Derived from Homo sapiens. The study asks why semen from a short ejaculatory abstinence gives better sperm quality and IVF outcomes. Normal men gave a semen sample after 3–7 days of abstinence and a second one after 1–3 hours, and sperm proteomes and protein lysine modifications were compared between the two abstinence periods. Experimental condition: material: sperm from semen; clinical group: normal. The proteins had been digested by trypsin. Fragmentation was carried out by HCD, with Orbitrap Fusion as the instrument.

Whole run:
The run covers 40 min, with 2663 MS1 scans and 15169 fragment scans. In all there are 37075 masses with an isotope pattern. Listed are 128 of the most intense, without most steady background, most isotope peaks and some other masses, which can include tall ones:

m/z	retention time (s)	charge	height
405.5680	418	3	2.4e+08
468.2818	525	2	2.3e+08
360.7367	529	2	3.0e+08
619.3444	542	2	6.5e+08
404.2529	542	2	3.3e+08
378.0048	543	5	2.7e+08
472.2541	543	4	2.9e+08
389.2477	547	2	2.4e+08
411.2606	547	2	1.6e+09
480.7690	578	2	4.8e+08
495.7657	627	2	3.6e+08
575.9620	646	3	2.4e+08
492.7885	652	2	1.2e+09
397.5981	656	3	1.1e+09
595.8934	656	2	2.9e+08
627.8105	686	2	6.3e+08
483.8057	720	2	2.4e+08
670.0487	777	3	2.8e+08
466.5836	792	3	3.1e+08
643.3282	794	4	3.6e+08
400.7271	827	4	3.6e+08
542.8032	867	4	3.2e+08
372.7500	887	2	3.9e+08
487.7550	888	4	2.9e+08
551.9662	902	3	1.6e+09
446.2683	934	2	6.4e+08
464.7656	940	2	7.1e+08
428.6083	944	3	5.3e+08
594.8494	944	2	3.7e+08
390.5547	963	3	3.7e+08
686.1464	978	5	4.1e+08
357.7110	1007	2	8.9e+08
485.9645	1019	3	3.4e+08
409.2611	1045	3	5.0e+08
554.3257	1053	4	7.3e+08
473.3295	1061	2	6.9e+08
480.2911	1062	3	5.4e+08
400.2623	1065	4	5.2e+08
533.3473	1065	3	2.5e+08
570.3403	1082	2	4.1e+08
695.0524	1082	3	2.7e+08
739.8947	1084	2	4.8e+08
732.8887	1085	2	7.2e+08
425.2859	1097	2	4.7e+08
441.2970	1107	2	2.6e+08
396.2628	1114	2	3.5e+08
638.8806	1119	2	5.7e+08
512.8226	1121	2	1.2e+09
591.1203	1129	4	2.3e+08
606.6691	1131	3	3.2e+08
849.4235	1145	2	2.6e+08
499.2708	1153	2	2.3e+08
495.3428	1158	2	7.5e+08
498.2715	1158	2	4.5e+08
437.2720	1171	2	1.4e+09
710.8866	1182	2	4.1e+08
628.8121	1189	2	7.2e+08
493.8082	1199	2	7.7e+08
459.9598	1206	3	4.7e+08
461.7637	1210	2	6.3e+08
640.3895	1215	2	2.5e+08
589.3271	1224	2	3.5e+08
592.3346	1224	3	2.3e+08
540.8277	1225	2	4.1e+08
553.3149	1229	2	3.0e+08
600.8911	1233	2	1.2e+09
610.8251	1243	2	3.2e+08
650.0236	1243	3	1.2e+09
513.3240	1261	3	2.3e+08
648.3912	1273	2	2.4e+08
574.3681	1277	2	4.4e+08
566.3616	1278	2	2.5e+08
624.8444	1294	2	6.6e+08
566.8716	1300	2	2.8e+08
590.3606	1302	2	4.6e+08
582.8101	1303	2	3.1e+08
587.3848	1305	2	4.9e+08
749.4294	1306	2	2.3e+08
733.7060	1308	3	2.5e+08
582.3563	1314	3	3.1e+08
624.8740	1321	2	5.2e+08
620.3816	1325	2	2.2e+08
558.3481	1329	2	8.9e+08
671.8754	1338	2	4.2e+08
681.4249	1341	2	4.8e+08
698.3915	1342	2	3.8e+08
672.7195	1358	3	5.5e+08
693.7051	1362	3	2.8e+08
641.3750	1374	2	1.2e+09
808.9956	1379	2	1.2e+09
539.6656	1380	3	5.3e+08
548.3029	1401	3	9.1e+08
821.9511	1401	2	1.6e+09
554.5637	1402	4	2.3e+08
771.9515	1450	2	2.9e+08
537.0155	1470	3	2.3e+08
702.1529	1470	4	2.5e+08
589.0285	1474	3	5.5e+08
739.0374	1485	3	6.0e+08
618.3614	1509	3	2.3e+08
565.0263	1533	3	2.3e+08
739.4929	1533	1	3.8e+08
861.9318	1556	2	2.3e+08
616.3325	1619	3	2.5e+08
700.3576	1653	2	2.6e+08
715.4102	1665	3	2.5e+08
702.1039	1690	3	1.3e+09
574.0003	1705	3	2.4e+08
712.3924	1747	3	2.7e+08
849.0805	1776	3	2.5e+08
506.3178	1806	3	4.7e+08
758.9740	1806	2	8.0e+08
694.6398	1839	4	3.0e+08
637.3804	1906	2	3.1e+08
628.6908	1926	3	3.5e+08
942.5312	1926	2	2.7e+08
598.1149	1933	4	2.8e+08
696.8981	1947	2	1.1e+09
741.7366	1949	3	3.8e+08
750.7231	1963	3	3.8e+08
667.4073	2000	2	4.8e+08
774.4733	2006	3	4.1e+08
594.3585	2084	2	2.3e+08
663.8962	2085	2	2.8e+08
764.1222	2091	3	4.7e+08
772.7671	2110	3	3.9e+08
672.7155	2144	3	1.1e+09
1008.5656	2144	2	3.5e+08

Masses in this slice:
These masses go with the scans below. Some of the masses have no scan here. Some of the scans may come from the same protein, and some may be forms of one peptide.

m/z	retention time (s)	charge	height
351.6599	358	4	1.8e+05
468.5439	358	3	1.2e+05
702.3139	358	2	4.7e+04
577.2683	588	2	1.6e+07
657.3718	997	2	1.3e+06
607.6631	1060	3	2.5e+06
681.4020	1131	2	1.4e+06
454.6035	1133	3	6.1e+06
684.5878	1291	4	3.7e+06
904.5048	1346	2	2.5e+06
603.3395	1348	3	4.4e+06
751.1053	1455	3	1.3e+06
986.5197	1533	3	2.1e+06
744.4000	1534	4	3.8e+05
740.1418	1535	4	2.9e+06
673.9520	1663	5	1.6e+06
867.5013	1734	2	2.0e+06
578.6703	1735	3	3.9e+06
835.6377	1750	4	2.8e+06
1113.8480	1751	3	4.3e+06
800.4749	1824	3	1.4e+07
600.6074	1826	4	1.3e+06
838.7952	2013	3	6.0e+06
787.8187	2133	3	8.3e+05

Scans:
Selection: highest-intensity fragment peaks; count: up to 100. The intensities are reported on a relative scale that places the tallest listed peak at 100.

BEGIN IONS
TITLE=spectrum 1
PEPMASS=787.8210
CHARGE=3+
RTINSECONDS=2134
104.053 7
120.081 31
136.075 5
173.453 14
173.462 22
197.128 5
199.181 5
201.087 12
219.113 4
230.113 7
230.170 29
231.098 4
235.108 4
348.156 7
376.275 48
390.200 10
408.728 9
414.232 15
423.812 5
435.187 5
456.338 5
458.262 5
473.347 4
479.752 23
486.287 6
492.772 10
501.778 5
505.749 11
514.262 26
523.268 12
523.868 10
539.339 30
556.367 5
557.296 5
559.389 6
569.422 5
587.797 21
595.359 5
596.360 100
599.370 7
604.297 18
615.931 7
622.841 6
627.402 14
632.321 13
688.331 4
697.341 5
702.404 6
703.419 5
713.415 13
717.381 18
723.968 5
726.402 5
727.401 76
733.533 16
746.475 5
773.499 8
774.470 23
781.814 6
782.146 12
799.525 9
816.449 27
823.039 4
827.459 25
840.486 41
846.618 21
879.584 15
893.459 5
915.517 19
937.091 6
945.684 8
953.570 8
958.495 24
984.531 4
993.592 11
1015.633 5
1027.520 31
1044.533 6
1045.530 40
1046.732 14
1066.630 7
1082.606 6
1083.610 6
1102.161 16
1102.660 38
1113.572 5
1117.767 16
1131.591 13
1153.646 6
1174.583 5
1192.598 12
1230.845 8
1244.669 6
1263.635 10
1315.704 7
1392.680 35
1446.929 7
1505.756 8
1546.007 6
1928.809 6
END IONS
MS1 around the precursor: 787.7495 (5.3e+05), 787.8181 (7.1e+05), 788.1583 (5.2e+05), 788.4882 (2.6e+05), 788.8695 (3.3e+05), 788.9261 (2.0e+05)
Peptide candidates:
1. [TMT6plex]-C[Carbamidomethyl]VDLVVSELATVIK[TMT6plex]K[TMT6plex] - firm, 99%
Protein: Isoform 3 of Dynamin-2 (DNM2, P50570-3)
Identified fragments:
| m/z | ion |
|---|---|
| 230.170 | whole tag |
| 376.275 | y1 |
| 390.200 | b1 |
| 423.812 | y3^2+ |
| 473.347 | y4^2+ |
| 523.868 | y5^2+ |
| 559.389 | y6^2+ |
| 604.297 | b3 |
| 615.931 | y7^2+ |
| 717.381 | b4 |
| 723.968 | y9^2+ |
| 733.533 | y2 |
| 773.499 | y10^2+ |
| 781.814 | precursor-H2O^3+ |
| 782.146 | precursor-NH3^3+ |
| 816.449 | b5 |
| 823.039 | y11^2+ |
| 846.618 | y3 |
| 879.584 | y12^2+ |
| 915.517 | b6 |
| 937.091 | y13^2+ |
| 945.684 | y4 |
| 984.531 | b7-H2O |
| 993.592 | b14^2+ |
| 1046.732 | y5 |
| 1113.572 | b8-H2O |
| 1117.767 | y6 |
| 1131.591 | b8 |
| 1230.845 | y7 |
| 1244.669 | b9 |
| 1315.704 | b10 |
| 1446.929 | y9 |
| 1546.007 | y10 |

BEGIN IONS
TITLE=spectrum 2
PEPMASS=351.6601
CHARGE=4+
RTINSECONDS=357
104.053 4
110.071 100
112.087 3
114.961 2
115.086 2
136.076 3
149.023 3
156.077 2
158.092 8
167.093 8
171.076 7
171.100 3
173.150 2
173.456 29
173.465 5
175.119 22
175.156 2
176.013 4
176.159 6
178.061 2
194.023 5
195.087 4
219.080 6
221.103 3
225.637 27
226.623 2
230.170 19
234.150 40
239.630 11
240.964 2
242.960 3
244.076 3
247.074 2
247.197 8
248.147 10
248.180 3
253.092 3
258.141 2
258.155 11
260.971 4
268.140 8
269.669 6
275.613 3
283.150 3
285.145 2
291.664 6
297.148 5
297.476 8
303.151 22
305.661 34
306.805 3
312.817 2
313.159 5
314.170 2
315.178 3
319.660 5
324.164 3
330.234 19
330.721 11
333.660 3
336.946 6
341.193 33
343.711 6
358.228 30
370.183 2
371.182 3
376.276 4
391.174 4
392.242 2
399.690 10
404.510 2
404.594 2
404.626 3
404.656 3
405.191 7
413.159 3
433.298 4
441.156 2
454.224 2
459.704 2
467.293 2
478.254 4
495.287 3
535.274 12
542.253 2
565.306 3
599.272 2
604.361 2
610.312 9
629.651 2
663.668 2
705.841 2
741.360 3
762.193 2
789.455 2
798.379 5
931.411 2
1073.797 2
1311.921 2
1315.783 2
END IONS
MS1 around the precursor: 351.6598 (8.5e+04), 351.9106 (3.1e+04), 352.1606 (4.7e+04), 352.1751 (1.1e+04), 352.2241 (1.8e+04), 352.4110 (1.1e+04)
Peptide candidates:
1. [TMT6plex]-QHDMGHM[Oxidation]M[Oxidation]R - good, 95%
Protein: Fibronectin (FN1, P02751)
Identified fragments:
| m/z | ion |
|---|---|
| 104.053 | Imm-M |
| 110.071 | Imm-H |
| 112.087 | Imm-R-NH3 |
| 158.092 | y1-NH3 |
| 175.119 | y1 |
| 230.170 | whole tag |
| 239.630 | b2-NH3^2+ |
| 248.147 | b2^2+ |
| 258.155 | y2-CH4SO |
| 297.148 | b3-NH3^2+ |
| 305.661 | b3^2+ |
| 330.234 | a1 |
| 358.228 | b1 |
| 371.182 | b4^2+ |
| 391.174 | b5-NH3^2+ |
| 399.690 | b5^2+ |
| 405.191 | y3-CH4SO |
| 441.156 | internal-HDMG |
| 459.704 | b6-NH3^2+ |
| 467.293 | a2 |
| 478.254 | b2-NH3 |
| 495.287 | b2 |
| 542.253 | y4-CH4SO |
| 599.272 | y5-CH4SO |
| 610.312 | b3 |
| 741.360 | b4 |
| 798.379 | b5 |

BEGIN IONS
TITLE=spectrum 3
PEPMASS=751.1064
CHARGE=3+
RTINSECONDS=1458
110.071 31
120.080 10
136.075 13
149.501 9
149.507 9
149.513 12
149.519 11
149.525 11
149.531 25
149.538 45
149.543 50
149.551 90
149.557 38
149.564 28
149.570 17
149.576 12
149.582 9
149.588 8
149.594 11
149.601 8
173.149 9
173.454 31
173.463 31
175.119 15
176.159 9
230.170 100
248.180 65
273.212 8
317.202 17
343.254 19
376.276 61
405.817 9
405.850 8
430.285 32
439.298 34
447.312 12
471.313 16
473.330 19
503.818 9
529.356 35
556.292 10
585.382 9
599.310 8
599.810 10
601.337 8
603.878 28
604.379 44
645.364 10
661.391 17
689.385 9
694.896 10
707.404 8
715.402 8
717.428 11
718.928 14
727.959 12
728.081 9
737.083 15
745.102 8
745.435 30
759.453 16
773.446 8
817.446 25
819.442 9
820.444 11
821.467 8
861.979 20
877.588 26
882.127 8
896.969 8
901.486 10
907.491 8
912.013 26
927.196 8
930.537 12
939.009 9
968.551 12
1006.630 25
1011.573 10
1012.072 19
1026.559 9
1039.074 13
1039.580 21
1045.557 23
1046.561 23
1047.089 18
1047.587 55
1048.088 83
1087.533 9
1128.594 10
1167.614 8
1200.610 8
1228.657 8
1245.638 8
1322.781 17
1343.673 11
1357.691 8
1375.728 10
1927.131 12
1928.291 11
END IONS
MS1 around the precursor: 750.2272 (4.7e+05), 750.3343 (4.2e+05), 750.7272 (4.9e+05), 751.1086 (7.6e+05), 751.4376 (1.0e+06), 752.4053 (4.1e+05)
Peptide candidates:
1. [TMT6plex]-SIVC[Carbamidomethyl]QIDTVEGSK[TMT6plex]K[TMT6plex] - firm, 99%
Protein: Intermembrane lipid transfer protein VPS13A (VPS13A, Q96RL7)
Identified fragments:
| m/z | ion |
|---|---|
| 230.170 | whole tag |
| 317.202 | b1 |
| 376.276 | y1 |
| 430.285 | b2 |
| 439.298 | y4^2+ |
| 503.818 | y5^2+ |
| 529.356 | b3 |
| 603.878 | y7^2+ |
| 661.391 | y8^2+ |
| 689.385 | b4 |
| 745.102 | precursor-H2O^3+ |
| 773.446 | y10-NH3^2+ |
| 817.446 | b5 |
| 861.979 | y11^2+ |
| 877.588 | y4 |
| 930.537 | b6 |
| 1006.630 | y5 |
| 1045.557 | b7 |
| 1046.561 | b7 13C |
| 1128.594 | b8-H2O |
| 1228.657 | b9-NH3 |
| 1357.691 | b10-NH3 |

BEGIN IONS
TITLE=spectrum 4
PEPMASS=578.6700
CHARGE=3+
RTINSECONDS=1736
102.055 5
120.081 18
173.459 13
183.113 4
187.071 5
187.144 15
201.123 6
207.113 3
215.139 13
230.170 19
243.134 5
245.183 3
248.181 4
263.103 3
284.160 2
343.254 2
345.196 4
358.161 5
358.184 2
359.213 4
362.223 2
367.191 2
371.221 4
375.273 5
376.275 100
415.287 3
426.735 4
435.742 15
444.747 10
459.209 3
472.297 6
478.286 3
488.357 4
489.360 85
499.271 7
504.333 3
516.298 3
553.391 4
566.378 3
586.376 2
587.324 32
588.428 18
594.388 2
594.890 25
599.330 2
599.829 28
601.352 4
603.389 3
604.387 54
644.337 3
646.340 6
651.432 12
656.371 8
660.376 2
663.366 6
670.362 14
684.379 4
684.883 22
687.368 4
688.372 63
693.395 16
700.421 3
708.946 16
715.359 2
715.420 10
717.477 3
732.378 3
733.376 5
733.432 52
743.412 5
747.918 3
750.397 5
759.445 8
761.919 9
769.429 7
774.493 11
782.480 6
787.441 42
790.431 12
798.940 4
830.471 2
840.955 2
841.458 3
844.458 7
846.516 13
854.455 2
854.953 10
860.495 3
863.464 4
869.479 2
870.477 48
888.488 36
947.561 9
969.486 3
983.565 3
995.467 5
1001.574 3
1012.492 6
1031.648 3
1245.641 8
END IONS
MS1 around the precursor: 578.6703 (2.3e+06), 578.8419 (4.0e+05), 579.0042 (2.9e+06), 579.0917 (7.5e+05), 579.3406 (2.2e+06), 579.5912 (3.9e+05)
Peptide candidates:
1. [TMT6plex]-ELDTVTLEDIK[TMT6plex] - firm, 99%
Protein: 26S proteasome non-ATPase regulatory subunit 3 (PSMD3, O43242)
Identified fragments:
| m/z | ion |
|---|---|
| 102.055 | Imm-E |
| 183.113 | internal-TV-H2O |
| 187.144 | internal-TL-CO |
| 201.123 | internal-TV |
| 215.139 | internal-TL |
| 230.170 | whole tag |
| 243.134 | internal-LE |
| 245.183 | y2^2+ |
| 358.161 | internal-LED |
| 359.213 | b1 |
| 376.275 | y1 |
| 459.209 | internal-TLED |
| 472.297 | b2 |
| 489.360 | y2 |
| 586.376 | y3-H2O |
| 587.324 | b3 |
| 604.387 | y3 |
| 660.376 | a4 |
| 670.362 | b4-H2O |
| 688.372 | b4 |
| 715.420 | y4-H2O |
| 733.432 | y4 |
| 759.445 | a5 |
| 769.429 | b5-H2O |
| 787.441 | b5 |
| 846.516 | y5 |
| 860.495 | a6 |
| 870.477 | b6-H2O |
| 888.488 | b6 |
| 947.561 | y6 |
| 983.565 | b7-H2O |
| 1001.574 | b7 |
| 1245.641 | b9 |

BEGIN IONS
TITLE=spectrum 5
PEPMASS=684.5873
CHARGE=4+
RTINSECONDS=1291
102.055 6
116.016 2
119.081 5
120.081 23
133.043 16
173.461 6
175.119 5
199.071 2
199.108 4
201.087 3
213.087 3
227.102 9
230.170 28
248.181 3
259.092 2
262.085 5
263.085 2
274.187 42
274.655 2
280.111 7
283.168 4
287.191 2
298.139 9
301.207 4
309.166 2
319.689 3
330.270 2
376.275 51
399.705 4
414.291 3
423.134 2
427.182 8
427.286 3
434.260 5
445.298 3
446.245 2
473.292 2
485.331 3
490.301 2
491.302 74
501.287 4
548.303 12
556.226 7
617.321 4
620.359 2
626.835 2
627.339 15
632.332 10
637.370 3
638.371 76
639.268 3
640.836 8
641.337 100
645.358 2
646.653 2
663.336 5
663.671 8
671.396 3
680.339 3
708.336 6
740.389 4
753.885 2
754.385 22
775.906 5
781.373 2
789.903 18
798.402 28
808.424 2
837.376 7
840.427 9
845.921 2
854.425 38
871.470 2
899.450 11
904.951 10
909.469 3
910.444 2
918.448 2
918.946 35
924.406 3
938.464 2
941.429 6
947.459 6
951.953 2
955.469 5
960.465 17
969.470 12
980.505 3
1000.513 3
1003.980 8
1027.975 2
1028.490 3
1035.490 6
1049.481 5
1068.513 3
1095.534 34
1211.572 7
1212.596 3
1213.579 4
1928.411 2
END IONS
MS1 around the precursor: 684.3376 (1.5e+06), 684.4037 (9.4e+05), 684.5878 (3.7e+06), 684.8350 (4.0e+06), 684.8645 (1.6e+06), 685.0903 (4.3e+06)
Peptide candidates:
1. [TMT6plex]-GFNC[Carbamidomethyl]ESK[TMT6plex]PEAEETC[Carbamidomethyl]FDK[TMT6plex] - firm, 99%
Protein: Fibronectin (FN1, P02751)
Identified fragments:
| m/z | ion |
|---|---|
| 102.055 | Imm-E |
| 120.081 | Imm-F |
| 133.043 | Imm-C(cam) |
| 199.108 | internal-PE-CO |
| 201.087 | internal-EA |
| 227.102 | internal-PE |
| 230.170 | whole tag |
| 259.092 | internal-EE |
| 262.085 | internal-TC[Carbamidomethyl] |
| 287.191 | b1 |
| 298.139 | internal-PEA |
| 319.689 | y3^2+ |
| 376.275 | y1 |
| 399.705 | y4^2+ |
| 423.134 | internal-C[Carbamidomethyl]FD |
| 427.182 | internal-PEAE |
| 427.286 | internal-SK[TMT6plex]-H2O |
| 434.260 | b2 |
| 445.298 | internal-SK[TMT6plex] |
| 473.292 | y2-H2O |
| 491.302 | y2 |
| 548.303 | b3 |
| 556.226 | internal-PEAEE |
| 620.359 | y3-H2O |
| 632.332 | b7-H2O^2+ |
| 638.371 | y3 |
| 641.337 | b7^2+ |
| 671.396 | internal-ESK[TMT6plex]P |
| 680.339 | a4 |
| 708.336 | b4 |
| 754.385 | b9^2+ |
| 781.373 | y4-NH3 |
| 789.903 | b10^2+ |
| 798.402 | y4 |
| 837.376 | b5 |
| 854.425 | b11^2+ |
| 899.450 | y5 |
| 918.946 | b12^2+ |
| 924.406 | b6 |
| 960.465 | b13-H2O^2+ |
| 969.470 | b13^2+ |
| 1028.490 | y6 |
| 1049.481 | b14^2+ |
Another precursor seems to contribute: [TMT6plex]-ALAC[Carbamidomethyl]YTADVR/2 at m/z 684.86, with y1 175.119, y2 274.187, b2 414.291, b3 485.331, b4 645.358, b5 808.424, b6 909.469, b7 980.505, y9 1068.513, b8 1095.534

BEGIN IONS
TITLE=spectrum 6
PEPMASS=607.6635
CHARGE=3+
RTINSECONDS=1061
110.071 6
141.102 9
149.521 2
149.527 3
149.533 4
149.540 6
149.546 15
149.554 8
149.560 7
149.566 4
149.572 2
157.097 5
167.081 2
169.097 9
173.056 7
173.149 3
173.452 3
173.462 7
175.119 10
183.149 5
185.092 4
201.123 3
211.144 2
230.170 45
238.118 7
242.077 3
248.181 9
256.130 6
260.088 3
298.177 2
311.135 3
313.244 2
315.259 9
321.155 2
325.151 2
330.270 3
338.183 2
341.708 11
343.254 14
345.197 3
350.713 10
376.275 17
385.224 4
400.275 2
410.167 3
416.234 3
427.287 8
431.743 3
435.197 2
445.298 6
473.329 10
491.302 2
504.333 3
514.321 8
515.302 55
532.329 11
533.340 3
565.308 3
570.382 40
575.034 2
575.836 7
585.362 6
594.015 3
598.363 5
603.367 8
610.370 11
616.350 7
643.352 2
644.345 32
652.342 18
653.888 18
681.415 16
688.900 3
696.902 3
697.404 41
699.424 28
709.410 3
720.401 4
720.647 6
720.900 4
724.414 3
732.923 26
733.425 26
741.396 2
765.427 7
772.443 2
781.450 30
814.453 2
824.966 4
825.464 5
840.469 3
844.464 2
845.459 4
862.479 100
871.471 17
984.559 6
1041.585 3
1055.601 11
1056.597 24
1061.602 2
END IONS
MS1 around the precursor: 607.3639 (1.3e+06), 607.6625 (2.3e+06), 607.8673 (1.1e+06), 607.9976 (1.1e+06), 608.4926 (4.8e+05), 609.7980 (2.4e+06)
Peptide candidates:
1. GDSPASSK[TMT6plex]PISINYR - firm, 99%
Protein: Fibronectin (FN1, P02751)
Identified fragments:
| m/z | ion |
|---|---|
| 173.056 | b2 |
| 175.119 | y1 |
| 230.170 | whole tag |
| 238.118 | internal-SPA-H2O |
| 242.077 | b3-H2O |
| 256.130 | internal-SPA |
| 260.088 | b3 |
| 298.177 | internal-PIS |
| 321.155 | y2-NH3 |
| 338.183 | y2 |
| 410.167 | b5-H2O |
| 431.743 | y7^2+ |
| 435.197 | y3-NH3 |
| 514.321 | internal-SSK[TMT6plex]-H2O |
| 532.329 | internal-SSK[TMT6plex] |
| 565.308 | y4 |
| 603.367 | internal-ASSK[TMT6plex] |
| 610.370 | y8^2+ |
| 652.342 | y5 |
| 653.888 | y9^2+ |
| 697.404 | y10^2+ |
| 724.414 | y11-NH3^2+ |
| 732.923 | y11^2+ |
| 733.425 | y11^2+ 13C |
| 765.427 | y6 |
| 772.443 | y12-H2O^2+ |
| 781.450 | y12^2+ |
| 824.966 | y13^2+ |
| 825.464 | y13^2+ 13C |
| 844.464 | y7-H2O |
| 845.459 | y7-NH3 |
| 862.479 | y7 |

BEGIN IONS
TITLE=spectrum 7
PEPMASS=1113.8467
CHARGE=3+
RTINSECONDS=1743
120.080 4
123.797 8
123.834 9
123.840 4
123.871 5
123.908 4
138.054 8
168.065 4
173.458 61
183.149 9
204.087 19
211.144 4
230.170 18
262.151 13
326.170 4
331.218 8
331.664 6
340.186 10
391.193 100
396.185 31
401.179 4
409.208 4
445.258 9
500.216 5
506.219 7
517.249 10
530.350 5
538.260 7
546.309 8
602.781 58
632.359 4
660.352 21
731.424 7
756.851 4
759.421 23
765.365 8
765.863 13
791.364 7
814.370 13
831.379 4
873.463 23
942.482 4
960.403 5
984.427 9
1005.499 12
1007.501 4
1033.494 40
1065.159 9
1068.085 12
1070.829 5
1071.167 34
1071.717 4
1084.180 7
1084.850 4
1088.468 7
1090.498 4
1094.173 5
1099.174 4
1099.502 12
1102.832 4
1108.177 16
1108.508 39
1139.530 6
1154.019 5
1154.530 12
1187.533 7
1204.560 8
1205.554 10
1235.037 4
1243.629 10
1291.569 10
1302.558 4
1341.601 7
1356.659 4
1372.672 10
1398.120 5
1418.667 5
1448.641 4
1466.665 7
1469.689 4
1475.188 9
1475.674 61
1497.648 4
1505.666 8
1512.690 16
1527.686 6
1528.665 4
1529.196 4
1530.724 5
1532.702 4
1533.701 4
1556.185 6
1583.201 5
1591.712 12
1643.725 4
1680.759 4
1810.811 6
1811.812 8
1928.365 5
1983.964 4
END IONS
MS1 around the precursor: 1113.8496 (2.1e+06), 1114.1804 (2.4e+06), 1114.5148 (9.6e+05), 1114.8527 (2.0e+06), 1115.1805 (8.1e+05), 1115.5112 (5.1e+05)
Peptide candidates:
1. [TMT6plex]-TNTNVNC[Carbamidomethyl]PIEC[Carbamidomethyl]FMPLDVQADREDSRE - firm, 99%
Protein: Fibronectin (FN1, P02751)
Identified fragments:
| m/z | ion |
|---|---|
| 120.080 | Imm-F |
| 183.149 | internal-PI-CO |
| 211.144 | internal-PI |
| 230.170 | whole tag |
| 326.170 | internal-PLD |
| 331.218 | b1 |
| 340.186 | internal-PIE |
| 391.193 | y3 |
| 396.185 | y6^2+ |
| 401.179 | internal-DRE |
| 445.258 | b2 |
| 500.216 | internal-C[Carbamidomethyl]PIE |
| 506.219 | y4 |
| 546.309 | b3 |
| 602.781 | y10^2+ |
| 632.359 | a4 |
| 660.352 | b4 |
| 731.424 | a5 |
| 756.851 | y13-NH3^2+ |
| 759.421 | b5 |
| 765.365 | y13^2+ |
| 765.863 | y13^2+ 13C |
| 791.364 | y6 |
| 873.463 | b6 |
| 960.403 | y8-NH3 |
| 984.427 | y16^2+ |
| 1005.499 | a7 |
| 1033.494 | b7 |
| 1088.468 | y9-NH3 |
| 1108.177 | precursor-NH3^3+ |
| 1108.508 | precursor-NH3^3+ 13C |
| 1154.019 | y19^2+ |
| 1154.530 | y19^2+ 13C |
| 1187.533 | y10-NH3 |
| 1204.560 | y10 |
| 1205.554 | y10 13C |
| 1243.629 | b9 |
| 1302.558 | y11-NH3 |
| 1372.672 | b10 |
| 1466.665 | b23-NH3^2+ |
| 1512.690 | y13-NH3 |
| 1532.702 | b11 |
| 1533.701 | b11 13C |
| 1643.725 | y14-NH3 |
| 1810.811 | b13 |
| 1811.812 | b13 13C |

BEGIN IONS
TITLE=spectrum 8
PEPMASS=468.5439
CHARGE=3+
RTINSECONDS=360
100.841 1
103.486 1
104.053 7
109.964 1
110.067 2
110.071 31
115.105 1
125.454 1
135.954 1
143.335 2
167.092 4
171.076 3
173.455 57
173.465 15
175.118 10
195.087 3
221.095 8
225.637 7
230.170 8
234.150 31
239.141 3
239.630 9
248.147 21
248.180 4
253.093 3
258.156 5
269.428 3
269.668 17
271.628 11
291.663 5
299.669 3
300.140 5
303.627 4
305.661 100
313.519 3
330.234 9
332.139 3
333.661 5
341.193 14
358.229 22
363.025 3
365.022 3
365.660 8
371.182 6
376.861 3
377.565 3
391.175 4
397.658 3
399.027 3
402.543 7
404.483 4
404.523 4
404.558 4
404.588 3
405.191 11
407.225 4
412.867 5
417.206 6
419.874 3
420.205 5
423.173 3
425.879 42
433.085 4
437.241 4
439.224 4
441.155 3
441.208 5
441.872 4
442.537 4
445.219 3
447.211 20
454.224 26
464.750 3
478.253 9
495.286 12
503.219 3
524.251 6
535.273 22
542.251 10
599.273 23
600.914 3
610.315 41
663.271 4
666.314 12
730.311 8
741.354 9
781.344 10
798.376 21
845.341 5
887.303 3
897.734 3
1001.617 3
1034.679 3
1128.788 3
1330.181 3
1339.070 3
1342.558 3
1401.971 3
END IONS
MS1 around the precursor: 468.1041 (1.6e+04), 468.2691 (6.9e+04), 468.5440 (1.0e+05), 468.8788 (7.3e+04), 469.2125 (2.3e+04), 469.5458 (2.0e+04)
The same neutral mass as scan 2, at another charge and at about the same time. Recurring here: scan 2's b2, b2^2+, b3, b3^2+, b4, b4^2+, b5 and y1.
Peptide candidates:
1. [TMT6plex]-QHDMGHM[Oxidation]M[Oxidation]R - firm, 99%
Protein: Fibronectin (FN1, P02751)
Identified fragments:
| m/z | ion |
|---|---|
| 104.053 | Imm-M |
| 110.071 | Imm-H |
| 175.118 | y1 |
| 230.170 | whole tag |
| 239.141 | b2-H2O^2+ |
| 248.147 | b2^2+ |
| 258.156 | y2-CH4SO |
| 271.628 | y4-CH4SO^2+ |
| 300.140 | y5-CH4SO^2+ |
| 303.627 | y4^2+ |
| 305.661 | b3^2+ |
| 330.234 | a1 |
| 332.139 | y5^2+ |
| 358.229 | b1 |
| 365.660 | y6-CH4SO^2+ |
| 371.182 | b4^2+ |
| 391.175 | b5-NH3^2+ |
| 397.658 | y6^2+ |
| 405.191 | y3-CH4SO |
| 441.155 | internal-HDMG |
| 447.211 | precursor-CH4SO^3+ |
| 495.286 | b2 |
| 542.251 | y4-CH4SO |
| 599.273 | y5-CH4SO |
| 610.315 | b3 |
| 663.271 | y5 |
| 730.311 | y6-CH4SO |
| 741.354 | b4 |
| 781.344 | b5-NH3 |
| 798.376 | b5 |
| 845.341 | y7-CH4SO |

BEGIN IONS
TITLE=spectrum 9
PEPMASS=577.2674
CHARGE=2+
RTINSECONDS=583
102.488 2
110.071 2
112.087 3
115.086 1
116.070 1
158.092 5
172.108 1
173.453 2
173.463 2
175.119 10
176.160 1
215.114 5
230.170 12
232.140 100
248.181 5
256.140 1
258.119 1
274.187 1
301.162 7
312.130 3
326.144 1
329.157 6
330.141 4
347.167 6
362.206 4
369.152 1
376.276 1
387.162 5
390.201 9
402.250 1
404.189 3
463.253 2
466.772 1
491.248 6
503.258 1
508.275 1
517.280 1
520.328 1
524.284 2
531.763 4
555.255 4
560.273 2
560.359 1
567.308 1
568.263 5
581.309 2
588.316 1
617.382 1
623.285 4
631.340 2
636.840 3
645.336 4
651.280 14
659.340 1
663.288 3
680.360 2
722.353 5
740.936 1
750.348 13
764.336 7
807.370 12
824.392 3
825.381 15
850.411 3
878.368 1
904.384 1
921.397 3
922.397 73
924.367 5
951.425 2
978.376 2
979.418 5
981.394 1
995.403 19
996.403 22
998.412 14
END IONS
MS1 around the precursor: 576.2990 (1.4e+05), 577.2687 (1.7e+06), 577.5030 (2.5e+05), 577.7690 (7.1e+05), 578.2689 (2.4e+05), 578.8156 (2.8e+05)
Peptide candidates:
1. [TMT6plex]-C[Carbamidomethyl]TC[Carbamidomethyl]VGN[Deamidated]GR - firm, 99%
Protein: Fibronectin (FN1, P02751)
Identified fragments:
| m/z | ion |
|---|---|
| 112.087 | Imm-R-NH3 |
| 158.092 | y1-NH3 |
| 175.119 | y1 |
| 215.114 | y2-NH3 |
| 230.170 | whole tag |
| 232.140 | y2 |
| 329.157 | y3-H2O |
| 330.141 | y3-NH3 |
| 347.167 | y3 |
| 362.206 | a1 |
| 387.162 | y4-NH3 |
| 390.201 | b1 |
| 404.189 | y4 |
| 463.253 | a2 |
| 491.248 | b2 |
| 503.258 | y5 |
| 568.263 | precursor-H2O^2+ |
| 623.285 | a3 |
| 651.280 | b3 |
| 663.288 | y6 |
| 722.353 | a4 |
| 750.348 | b4 |
| 764.336 | y7 |
| 807.370 | b5 |
| 904.384 | b6-H2O |
| 922.397 | b6 |
| 951.425 | a7 |
| 979.418 | b7 |

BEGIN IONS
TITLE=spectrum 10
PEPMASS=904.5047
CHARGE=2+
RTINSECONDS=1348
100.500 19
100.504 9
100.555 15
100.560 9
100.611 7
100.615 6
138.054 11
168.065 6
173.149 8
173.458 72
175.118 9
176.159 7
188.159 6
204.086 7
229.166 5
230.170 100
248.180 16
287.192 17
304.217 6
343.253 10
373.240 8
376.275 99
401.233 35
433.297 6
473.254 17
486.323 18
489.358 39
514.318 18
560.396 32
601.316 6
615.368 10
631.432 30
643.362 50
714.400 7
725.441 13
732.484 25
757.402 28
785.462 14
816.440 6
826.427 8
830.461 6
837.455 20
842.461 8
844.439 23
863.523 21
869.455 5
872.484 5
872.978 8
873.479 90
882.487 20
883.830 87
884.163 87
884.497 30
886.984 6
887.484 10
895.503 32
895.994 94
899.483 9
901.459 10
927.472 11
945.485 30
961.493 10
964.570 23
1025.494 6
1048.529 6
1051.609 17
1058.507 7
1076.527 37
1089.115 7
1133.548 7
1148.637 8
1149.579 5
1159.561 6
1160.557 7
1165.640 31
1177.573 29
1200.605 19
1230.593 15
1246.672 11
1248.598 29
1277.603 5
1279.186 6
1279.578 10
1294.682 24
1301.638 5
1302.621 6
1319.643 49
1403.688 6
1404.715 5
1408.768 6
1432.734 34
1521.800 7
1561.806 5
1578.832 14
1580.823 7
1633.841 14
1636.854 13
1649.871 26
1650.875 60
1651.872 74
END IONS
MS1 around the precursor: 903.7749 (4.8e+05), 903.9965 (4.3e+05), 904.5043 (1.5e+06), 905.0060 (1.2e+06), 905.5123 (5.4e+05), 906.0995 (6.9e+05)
Peptide candidates:
1. [TMT6plex]-GNLENSTMTAAIK[TMT6plex] - firm, 99%
Protein: Intermembrane lipid transfer protein VPS13A (VPS13A, Q96RL7)
Identified fragments:
| m/z | ion |
|---|---|
| 230.170 | whole tag |
| 287.192 | b1 |
| 373.240 | a2 |
| 376.275 | y1 |
| 401.233 | b2 |
| 486.323 | a3 |
| 489.358 | y2 |
| 514.318 | b3 |
| 560.396 | y3 |
| 615.368 | a4 |
| 631.432 | y4 |
| 643.362 | b4 |
| 732.484 | y5 |
| 757.402 | b5 |
| 816.440 | a6 |
| 826.427 | b6-H2O |
| 844.439 | b6 |
| 863.523 | y6 |
| 895.503 | precursor-H2O^2+ |
| 895.994 | precursor-NH3^2+ |
| 927.472 | b7-H2O |
| 945.485 | b7 |
| 964.570 | y7 |
| 1048.529 | a8 |
| 1051.609 | y8 |
| 1058.507 | b8-H2O |
| 1076.527 | b8 |
| 1149.579 | a9 |
| 1159.561 | b9-H2O |
| 1160.557 | b9-NH3 |
| 1165.640 | y9 |
| 1177.573 | b9 |
| 1230.593 | b10-H2O |
| 1248.598 | b10 |
| 1294.682 | y10 |
| 1301.638 | b11-H2O |
| 1302.621 | b11-NH3 |
| 1319.643 | b11 |
| 1432.734 | b12 |
| 1521.800 | y12 |

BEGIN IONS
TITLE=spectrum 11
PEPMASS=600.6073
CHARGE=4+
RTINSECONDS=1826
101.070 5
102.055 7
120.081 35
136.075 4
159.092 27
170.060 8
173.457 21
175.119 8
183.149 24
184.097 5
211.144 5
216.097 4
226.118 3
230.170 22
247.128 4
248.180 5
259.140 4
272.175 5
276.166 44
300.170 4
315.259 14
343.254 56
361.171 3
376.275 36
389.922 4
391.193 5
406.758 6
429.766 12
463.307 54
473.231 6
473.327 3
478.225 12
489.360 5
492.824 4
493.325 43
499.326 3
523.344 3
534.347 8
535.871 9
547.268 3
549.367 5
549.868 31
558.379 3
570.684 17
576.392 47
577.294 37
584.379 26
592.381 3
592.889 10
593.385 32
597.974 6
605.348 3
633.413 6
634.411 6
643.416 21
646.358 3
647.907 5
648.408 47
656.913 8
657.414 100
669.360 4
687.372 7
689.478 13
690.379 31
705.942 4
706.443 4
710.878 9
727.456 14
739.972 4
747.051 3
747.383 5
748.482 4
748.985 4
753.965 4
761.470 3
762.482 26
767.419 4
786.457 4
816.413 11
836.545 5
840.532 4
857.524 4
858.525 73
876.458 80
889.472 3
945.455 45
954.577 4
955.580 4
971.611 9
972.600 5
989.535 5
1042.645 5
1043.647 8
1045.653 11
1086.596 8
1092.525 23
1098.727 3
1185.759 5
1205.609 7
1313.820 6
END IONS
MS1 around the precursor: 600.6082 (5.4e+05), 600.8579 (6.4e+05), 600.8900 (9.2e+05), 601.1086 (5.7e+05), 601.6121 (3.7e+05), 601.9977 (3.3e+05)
Peptide candidates:
1. [TMT6plex]-K[TMT6plex]IVEGISQPIWLVSDTR - firm, 99%
Protein: Phosphomevalonate kinase (PMVK, Q15126)
Identified fragments:
| m/z | ion |
|---|---|
| 101.070 | Imm-Q |
| 102.055 | Imm-E |
| 159.092 | Imm-W |
| 175.119 | y1 |
| 183.149 | internal-PI-CO |
| 211.144 | internal-PI |
| 216.097 | internal-SQ |
| 226.118 | internal-QP |
| 230.170 | whole tag |
| 259.140 | y2-NH3 |
| 272.175 | internal-IW-CO |
| 276.166 | y2 |
| 300.170 | internal-IW |
| 391.193 | y3 |
| 478.225 | y4 |
| 493.325 | b5^2+ |
| 549.868 | b6^2+ |
| 577.294 | y5 |
| 584.379 | b7-H2O^2+ |
| 593.385 | b7^2+ |
| 648.408 | b8-H2O^2+ |
| 657.414 | b8^2+ |
| 690.379 | y6 |
| 705.942 | b9^2+ |
| 706.443 | b9^2+ 13C |
| 753.965 | b10-NH3^2+ |
| 762.482 | b10^2+ |
| 876.458 | y7 |
| 989.535 | y8 |
| 1086.596 | y9 |
| 1098.727 | b6 |
| 1185.759 | b7 |
| 1313.820 | b8 |
Another precursor seems to contribute: [TMT6plex]-LPQVSAK[TMT6plex]/2 at m/z 600.89, with y1 376.275, y3 534.347, y4 633.413, y5 761.470, y6 858.525

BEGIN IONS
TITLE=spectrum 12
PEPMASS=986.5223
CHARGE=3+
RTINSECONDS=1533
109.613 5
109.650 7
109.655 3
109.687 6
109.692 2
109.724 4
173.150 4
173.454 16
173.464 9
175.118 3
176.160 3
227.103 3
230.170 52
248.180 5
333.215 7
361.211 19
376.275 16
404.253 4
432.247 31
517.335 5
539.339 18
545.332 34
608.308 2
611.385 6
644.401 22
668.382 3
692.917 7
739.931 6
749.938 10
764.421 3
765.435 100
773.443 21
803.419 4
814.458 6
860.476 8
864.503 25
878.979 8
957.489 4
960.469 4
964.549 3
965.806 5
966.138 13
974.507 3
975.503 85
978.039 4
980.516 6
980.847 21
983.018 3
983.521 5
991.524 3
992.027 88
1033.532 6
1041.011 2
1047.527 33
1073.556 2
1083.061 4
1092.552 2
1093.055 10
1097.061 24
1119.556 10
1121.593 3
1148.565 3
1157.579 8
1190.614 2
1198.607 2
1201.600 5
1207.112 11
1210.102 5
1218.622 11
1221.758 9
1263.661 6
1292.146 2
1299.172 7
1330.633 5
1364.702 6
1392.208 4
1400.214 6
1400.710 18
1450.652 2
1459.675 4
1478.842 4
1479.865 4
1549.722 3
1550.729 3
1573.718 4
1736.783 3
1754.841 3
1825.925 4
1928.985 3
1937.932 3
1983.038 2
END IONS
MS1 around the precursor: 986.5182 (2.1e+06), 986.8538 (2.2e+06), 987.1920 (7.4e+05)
Peptide candidates:
1. [TMT6plex]-MAIVESDPEEENYK[TMT6plex]VPEYK[TMT6plex] - firm, 99%
Protein: Intermembrane lipid transfer protein VPS13A (VPS13A, Q96RL7)
Identified fragments:
| m/z | ion |
|---|---|
| 227.103 | internal-PE |
| 230.170 | whole tag |
| 333.215 | a1 |
| 361.211 | b1 |
| 376.275 | y1 |
| 404.253 | a2 |
| 432.247 | b2 |
| 517.335 | a3 |
| 539.339 | y2 |
| 545.332 | b3 |
| 611.385 | y6^2+ |
| 644.401 | b4 |
| 668.382 | y3 |
| 692.917 | y7^2+ |
| 749.938 | y8^2+ |
| 765.435 | y4 |
| 773.443 | b5 |
| 814.458 | y9^2+ |
| 860.476 | b6 |
| 864.503 | y5 |
| 878.979 | y10^2+ |
| 957.489 | b7-H2O |
| 975.503 | b7 |
| 980.516 | precursor-H2O^3+ |
| 980.847 | precursor-NH3^3+ |
| 983.018 | y12-H2O^2+ |
| 983.521 | y12-NH3^2+ |
| 992.027 | y12^2+ |
| 1047.527 | b14^2+ |
| 1093.055 | y14^2+ |
| 1097.061 | b15^2+ |
| 1148.565 | y15-H2O^2+ |
| 1157.579 | y15^2+ |
| 1198.607 | y16-NH3^2+ |
| 1201.600 | b9 |
| 1207.112 | y16^2+ |
| 1210.102 | b17^2+ |
| 1221.758 | y6 |
| 1263.661 | y17^2+ |
| 1299.172 | y18^2+ |
| 1330.633 | b10 |
| 1459.675 | b11 |
| 1573.718 | b12 |
| 1736.783 | b13 |
| 1983.038 | y12 |

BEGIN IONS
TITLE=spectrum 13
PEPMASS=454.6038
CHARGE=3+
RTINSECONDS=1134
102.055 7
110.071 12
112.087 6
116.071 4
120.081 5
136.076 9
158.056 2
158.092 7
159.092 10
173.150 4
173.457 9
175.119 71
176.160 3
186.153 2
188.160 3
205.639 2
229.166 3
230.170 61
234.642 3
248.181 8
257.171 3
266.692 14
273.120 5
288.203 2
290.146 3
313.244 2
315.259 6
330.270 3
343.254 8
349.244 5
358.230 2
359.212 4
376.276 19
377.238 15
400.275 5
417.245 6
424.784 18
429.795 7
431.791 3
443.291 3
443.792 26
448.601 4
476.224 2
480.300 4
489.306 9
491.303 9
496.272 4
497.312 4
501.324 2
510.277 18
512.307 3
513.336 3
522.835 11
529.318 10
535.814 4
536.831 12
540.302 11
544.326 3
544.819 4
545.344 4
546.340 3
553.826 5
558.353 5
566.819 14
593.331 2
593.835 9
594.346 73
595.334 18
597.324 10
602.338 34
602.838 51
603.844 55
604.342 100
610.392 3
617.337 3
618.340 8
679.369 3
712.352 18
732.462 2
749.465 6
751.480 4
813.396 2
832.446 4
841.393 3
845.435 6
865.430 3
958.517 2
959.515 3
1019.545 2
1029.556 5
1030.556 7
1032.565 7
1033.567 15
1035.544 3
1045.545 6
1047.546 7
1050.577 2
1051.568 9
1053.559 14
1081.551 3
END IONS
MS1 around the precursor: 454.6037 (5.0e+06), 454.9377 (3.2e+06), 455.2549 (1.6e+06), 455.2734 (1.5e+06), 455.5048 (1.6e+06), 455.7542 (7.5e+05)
Peptide candidates:
1. [TMT6plex]-IGEK[TMT6plex]WDR - firm, 99%
Protein: Fibronectin (FN1, P02751)
Identified fragments:
| m/z | ion |
|---|---|
| 102.055 | Imm-E |
| 112.087 | Imm-R-NH3 |
| 158.092 | y1-NH3 |
| 159.092 | Imm-W |
| 175.119 | y1 |
| 230.170 | whole tag |
| 273.120 | y2-NH3 |
| 290.146 | y2 |
| 315.259 | a1 |
| 343.254 | b1 |
| 400.275 | b2 |
| 417.245 | y4^2+ |
| 443.792 | b4^2+ |
| 448.601 | precursor-H2O^3+ |
| 476.224 | y3 |
| 501.324 | a3 |
| 510.277 | y6^2+ |
| 529.318 | b3 |
| 536.831 | b5^2+ |
| 544.326 | internal-GEK[TMT6plex] |
| 594.346 | b6^2+ |
| 1019.545 | y6 |

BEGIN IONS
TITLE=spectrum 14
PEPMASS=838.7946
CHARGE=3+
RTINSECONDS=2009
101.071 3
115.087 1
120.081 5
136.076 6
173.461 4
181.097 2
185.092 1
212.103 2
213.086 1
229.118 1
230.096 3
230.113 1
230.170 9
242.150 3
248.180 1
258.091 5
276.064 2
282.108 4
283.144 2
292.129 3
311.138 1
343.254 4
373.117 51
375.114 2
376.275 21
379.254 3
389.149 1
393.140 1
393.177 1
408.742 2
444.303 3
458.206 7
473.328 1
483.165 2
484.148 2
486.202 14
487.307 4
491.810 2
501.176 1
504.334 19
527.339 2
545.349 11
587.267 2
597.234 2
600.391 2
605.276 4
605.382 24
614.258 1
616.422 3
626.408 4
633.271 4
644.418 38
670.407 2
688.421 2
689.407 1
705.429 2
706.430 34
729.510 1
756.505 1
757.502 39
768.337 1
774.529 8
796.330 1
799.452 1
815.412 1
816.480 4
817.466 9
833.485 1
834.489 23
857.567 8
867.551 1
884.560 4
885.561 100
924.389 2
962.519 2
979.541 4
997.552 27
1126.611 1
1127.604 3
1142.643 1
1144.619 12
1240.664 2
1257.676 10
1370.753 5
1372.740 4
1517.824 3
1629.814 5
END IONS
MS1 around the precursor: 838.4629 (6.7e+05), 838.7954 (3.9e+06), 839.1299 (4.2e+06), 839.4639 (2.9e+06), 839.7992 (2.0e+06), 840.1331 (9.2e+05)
Peptide candidates:
1. [TMT6plex]-ITTVLQPC[Carbamidomethyl]DLFYQTTQK[TMT6plex] - firm, 99%
Protein: Intermembrane lipid transfer protein VPS13A (VPS13A, Q96RL7)
Identified fragments:
| m/z | ion |
|---|---|
| 101.071 | Imm-Q |
| 120.081 | Imm-F |
| 136.076 | Imm-Y |
| 212.103 | internal-QT-H2O |
| 229.118 | internal-DL |
| 230.096 | internal-PC[Carbamidomethyl]-CO |
| 230.113 | internal-QT |
| 230.170 | whole tag |
| 242.150 | internal-LQ |
| 258.091 | internal-PC[Carbamidomethyl] |
| 276.064 | internal-C[Carbamidomethyl]D |
| 283.144 | internal-FY-CO |
| 292.129 | internal-YQ |
| 311.138 | internal-FY |
| 343.254 | b1 |
| 373.117 | internal-PC[Carbamidomethyl]D |
| 376.275 | y1 |
| 389.149 | internal-C[Carbamidomethyl]DL |
| 393.177 | internal-YQT |
| 408.742 | y5-H2O^2+ |
| 444.303 | b2 |
| 486.202 | internal-PC[Carbamidomethyl]DL |
| 487.307 | y2-NH3 |
| 501.176 | internal-QPC[Carbamidomethyl]D |
| 504.334 | y2 |
| 527.339 | b3-H2O |
| 545.349 | b3 |
| 605.382 | y3 |
| 616.422 | a4 |
| 626.408 | b4-H2O |
| 633.271 | internal-PC[Carbamidomethyl]DLF |
| 644.418 | b4 |
| 688.421 | y4-H2O |
| 689.407 | y4-NH3 |
| 706.430 | y4 |
| 729.510 | a5 |
| 757.502 | b5 |
| 796.330 | internal-PC[Carbamidomethyl]DLFY |
| 815.412 | y11^2+ |
| 816.480 | y5-H2O |
| 817.466 | y5-NH3 |
| 834.489 | y5 |
| 857.567 | a6 |
| 867.551 | b6-H2O |
| 885.561 | b6 |
| 979.541 | y6-H2O |
| 997.552 | y6 |
| 1126.611 | y7-H2O |
| 1142.643 | b8 |
| 1144.619 | y7 |
| 1257.676 | b9 |
| 1370.753 | b10 |
| 1372.740 | y9 |
| 1517.824 | b11 |
| 1629.814 | y11 |

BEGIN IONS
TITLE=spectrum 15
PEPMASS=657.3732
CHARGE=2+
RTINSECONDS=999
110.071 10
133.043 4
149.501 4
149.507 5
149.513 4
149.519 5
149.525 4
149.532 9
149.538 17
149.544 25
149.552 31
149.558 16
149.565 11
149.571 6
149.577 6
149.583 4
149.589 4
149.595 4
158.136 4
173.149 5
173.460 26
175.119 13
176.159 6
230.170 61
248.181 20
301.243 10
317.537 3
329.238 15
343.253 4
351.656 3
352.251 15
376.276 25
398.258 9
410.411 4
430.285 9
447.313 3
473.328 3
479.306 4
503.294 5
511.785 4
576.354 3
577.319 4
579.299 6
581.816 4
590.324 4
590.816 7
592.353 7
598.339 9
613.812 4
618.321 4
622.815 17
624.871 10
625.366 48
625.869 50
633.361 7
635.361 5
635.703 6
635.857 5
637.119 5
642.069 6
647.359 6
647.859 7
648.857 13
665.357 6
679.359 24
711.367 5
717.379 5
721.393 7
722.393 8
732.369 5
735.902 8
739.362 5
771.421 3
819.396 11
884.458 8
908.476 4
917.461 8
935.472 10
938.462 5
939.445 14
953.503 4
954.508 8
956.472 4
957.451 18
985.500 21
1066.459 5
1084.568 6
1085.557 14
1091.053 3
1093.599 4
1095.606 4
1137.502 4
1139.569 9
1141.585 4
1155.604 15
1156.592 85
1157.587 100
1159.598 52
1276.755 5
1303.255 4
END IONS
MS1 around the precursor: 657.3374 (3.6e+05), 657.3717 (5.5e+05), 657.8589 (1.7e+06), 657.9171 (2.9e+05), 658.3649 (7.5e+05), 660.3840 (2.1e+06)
Peptide candidates:
1. [TMT6plex]-VTYESEK[TMT6plex] - good, 90%
Protein: Intermembrane lipid transfer protein VPS13A (VPS13A, Q96RL7)
Identified fragments:
| m/z | ion |
|---|---|
| 230.170 | whole tag |
| 301.243 | a1 |
| 329.238 | b1 |
| 376.276 | y1 |
| 430.285 | b2 |
| 592.353 | y3 |
| 648.857 | precursor-NH3^2+ |
| 721.393 | y4 |
| 722.393 | b4 |
| 884.458 | y5 |
| 938.462 | b6 |
| 985.500 | y6 |

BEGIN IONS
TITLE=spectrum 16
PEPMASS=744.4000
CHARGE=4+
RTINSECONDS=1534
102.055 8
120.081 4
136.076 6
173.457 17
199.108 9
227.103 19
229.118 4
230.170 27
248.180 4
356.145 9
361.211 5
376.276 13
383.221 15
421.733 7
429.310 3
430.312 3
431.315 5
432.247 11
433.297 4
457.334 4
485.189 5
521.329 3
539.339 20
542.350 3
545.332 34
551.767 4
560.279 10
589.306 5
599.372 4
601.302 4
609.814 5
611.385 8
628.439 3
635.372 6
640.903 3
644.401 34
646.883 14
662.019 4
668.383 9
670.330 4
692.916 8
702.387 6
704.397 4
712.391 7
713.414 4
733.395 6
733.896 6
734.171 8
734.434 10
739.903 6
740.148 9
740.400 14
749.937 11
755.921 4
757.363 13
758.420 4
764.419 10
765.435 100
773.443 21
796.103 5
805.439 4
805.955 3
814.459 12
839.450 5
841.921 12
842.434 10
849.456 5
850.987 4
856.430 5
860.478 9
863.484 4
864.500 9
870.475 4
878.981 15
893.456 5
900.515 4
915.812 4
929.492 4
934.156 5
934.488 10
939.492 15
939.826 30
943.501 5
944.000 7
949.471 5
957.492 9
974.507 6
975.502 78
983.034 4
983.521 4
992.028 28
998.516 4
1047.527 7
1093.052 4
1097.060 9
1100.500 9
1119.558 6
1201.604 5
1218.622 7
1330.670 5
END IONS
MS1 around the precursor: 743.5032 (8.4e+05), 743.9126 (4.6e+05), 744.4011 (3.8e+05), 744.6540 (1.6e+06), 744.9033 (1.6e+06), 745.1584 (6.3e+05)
Peptide candidates:
1. [TMT6plex]-MAIVESDP[Oxidation]EEENYK[TMT6plex]VPEYK[TMT6plex] at M+1 - good, 90%
Protein: Intermembrane lipid transfer protein VPS13A (VPS13A, Q96RL7)
Identified fragments:
| m/z | ion |
|---|---|
| 102.055 | Imm-E |
| 136.076 | Imm-Y |
| 199.108 | internal-PE-CO |
| 227.103 | internal-PE |
| 229.118 | internal-VE |
| 230.170 | whole tag |
| 361.211 | b1 |
| 376.276 | y1 |
| 383.221 | y4^2+ |
| 432.247 | b2 |
| 457.334 | internal-K[TMT6plex]V |
| 521.329 | y2-H2O |
| 539.339 | y2 |
| 545.332 | b3 |
| 611.385 | y6^2+ |
| 635.372 | internal-NYK[TMT6plex] |
| 644.401 | b4 |
| 668.383 | y3 |
| 692.916 | y7^2+ |
| 749.937 | y8^2+ |
| 764.419 | internal-ENYK[TMT6plex] |
| 765.435 | y4 |
| 773.443 | b5 |
| 814.459 | y9^2+ |
| 860.478 | b6 |
| 864.500 | y5 |
| 878.981 | y10^2+ |
| 934.488 | y11-H2O^2+ |
| 943.501 | y11^2+ |
| 944.000 | y11^2+ 13C |
| 957.492 | b7-H2O |
| 975.502 | b7 |

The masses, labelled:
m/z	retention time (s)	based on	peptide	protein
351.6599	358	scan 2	[TMT6plex]-QHDMGHM[Oxidation]M[Oxidation]R	FN1
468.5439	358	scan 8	[TMT6plex]-QHDMGHM[Oxidation]M[Oxidation]R	FN1
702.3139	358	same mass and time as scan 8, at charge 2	[TMT6plex]-QHDMGHM[Oxidation]M[Oxidation]R	FN1
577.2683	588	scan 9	[TMT6plex]-C[Carbamidomethyl]TC[Carbamidomethyl]VGN[Deamidated]GR	FN1
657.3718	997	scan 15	[TMT6plex]-VTYESEK[TMT6plex]	VPS13A
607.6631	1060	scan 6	GDSPASSK[TMT6plex]PISINYR	FN1
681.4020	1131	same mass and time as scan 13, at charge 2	[TMT6plex]-IGEK[TMT6plex]WDR	FN1
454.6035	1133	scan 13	[TMT6plex]-IGEK[TMT6plex]WDR	FN1
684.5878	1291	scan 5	[TMT6plex]-GFNC[Carbamidomethyl]ESK[TMT6plex]PEAEETC[Carbamidomethyl]FDK[TMT6plex]	FN1
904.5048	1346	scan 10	[TMT6plex]-GNLENSTMTAAIK[TMT6plex]	VPS13A
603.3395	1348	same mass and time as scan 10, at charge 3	[TMT6plex]-GNLENSTMTAAIK[TMT6plex]	VPS13A
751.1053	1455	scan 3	[TMT6plex]-SIVC[Carbamidomethyl]QIDTVEGSK[TMT6plex]K[TMT6plex]	VPS13A
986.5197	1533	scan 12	[TMT6plex]-MAIVESDPEEENYK[TMT6plex]VPEYK[TMT6plex]	VPS13A
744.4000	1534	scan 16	[TMT6plex]-MAIVESDP[Oxidation]EEENYK[TMT6plex]VPEYK[TMT6plex] at M+1	VPS13A
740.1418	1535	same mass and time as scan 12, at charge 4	[TMT6plex]-MAIVESDPEEENYK[TMT6plex]VPEYK[TMT6plex]	VPS13A
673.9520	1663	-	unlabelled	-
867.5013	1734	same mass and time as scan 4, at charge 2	[TMT6plex]-ELDTVTLEDIK[TMT6plex]	PSMD3
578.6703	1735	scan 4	[TMT6plex]-ELDTVTLEDIK[TMT6plex]	PSMD3
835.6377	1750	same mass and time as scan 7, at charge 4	[TMT6plex]-TNTNVNC[Carbamidomethyl]PIEC[Carbamidomethyl]FMPLDVQADREDSRE	FN1
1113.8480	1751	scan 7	[TMT6plex]-TNTNVNC[Carbamidomethyl]PIEC[Carbamidomethyl]FMPLDVQADREDSRE	FN1
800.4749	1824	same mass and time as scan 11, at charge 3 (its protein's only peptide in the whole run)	[TMT6plex]-K[TMT6plex]IVEGISQPIWLVSDTR	PMVK (rests on one peptide)
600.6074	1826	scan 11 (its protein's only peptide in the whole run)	[TMT6plex]-K[TMT6plex]IVEGISQPIWLVSDTR	PMVK (rests on one peptide)
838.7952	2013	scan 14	[TMT6plex]-ITTVLQPC[Carbamidomethyl]DLFYQTTQK[TMT6plex]	VPS13A
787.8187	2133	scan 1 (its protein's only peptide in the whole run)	[TMT6plex]-C[Carbamidomethyl]VDLVVSELATVIK[TMT6plex]K[TMT6plex]	DNM2 (rests on one peptide)

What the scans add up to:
- Scans 2, 5, 6, 7, 8, 9 and 13: 6 peptides of Fibronectin (FN1, P02751). These scans cover residues 84-100, 487-503, 1616-1630, 2351-2357 and 2452-2477 of its 2477 residues.
- Scans 3, 10, 12, 14, 15 and 16: 5 peptides of Intermembrane lipid transfer protein VPS13A (VPS13A, Q96RL7). These scans cover residues 1589-1601, 1619-1635, 1812-1830, 1976-1989 and 2510-2516 of its 3174 residues.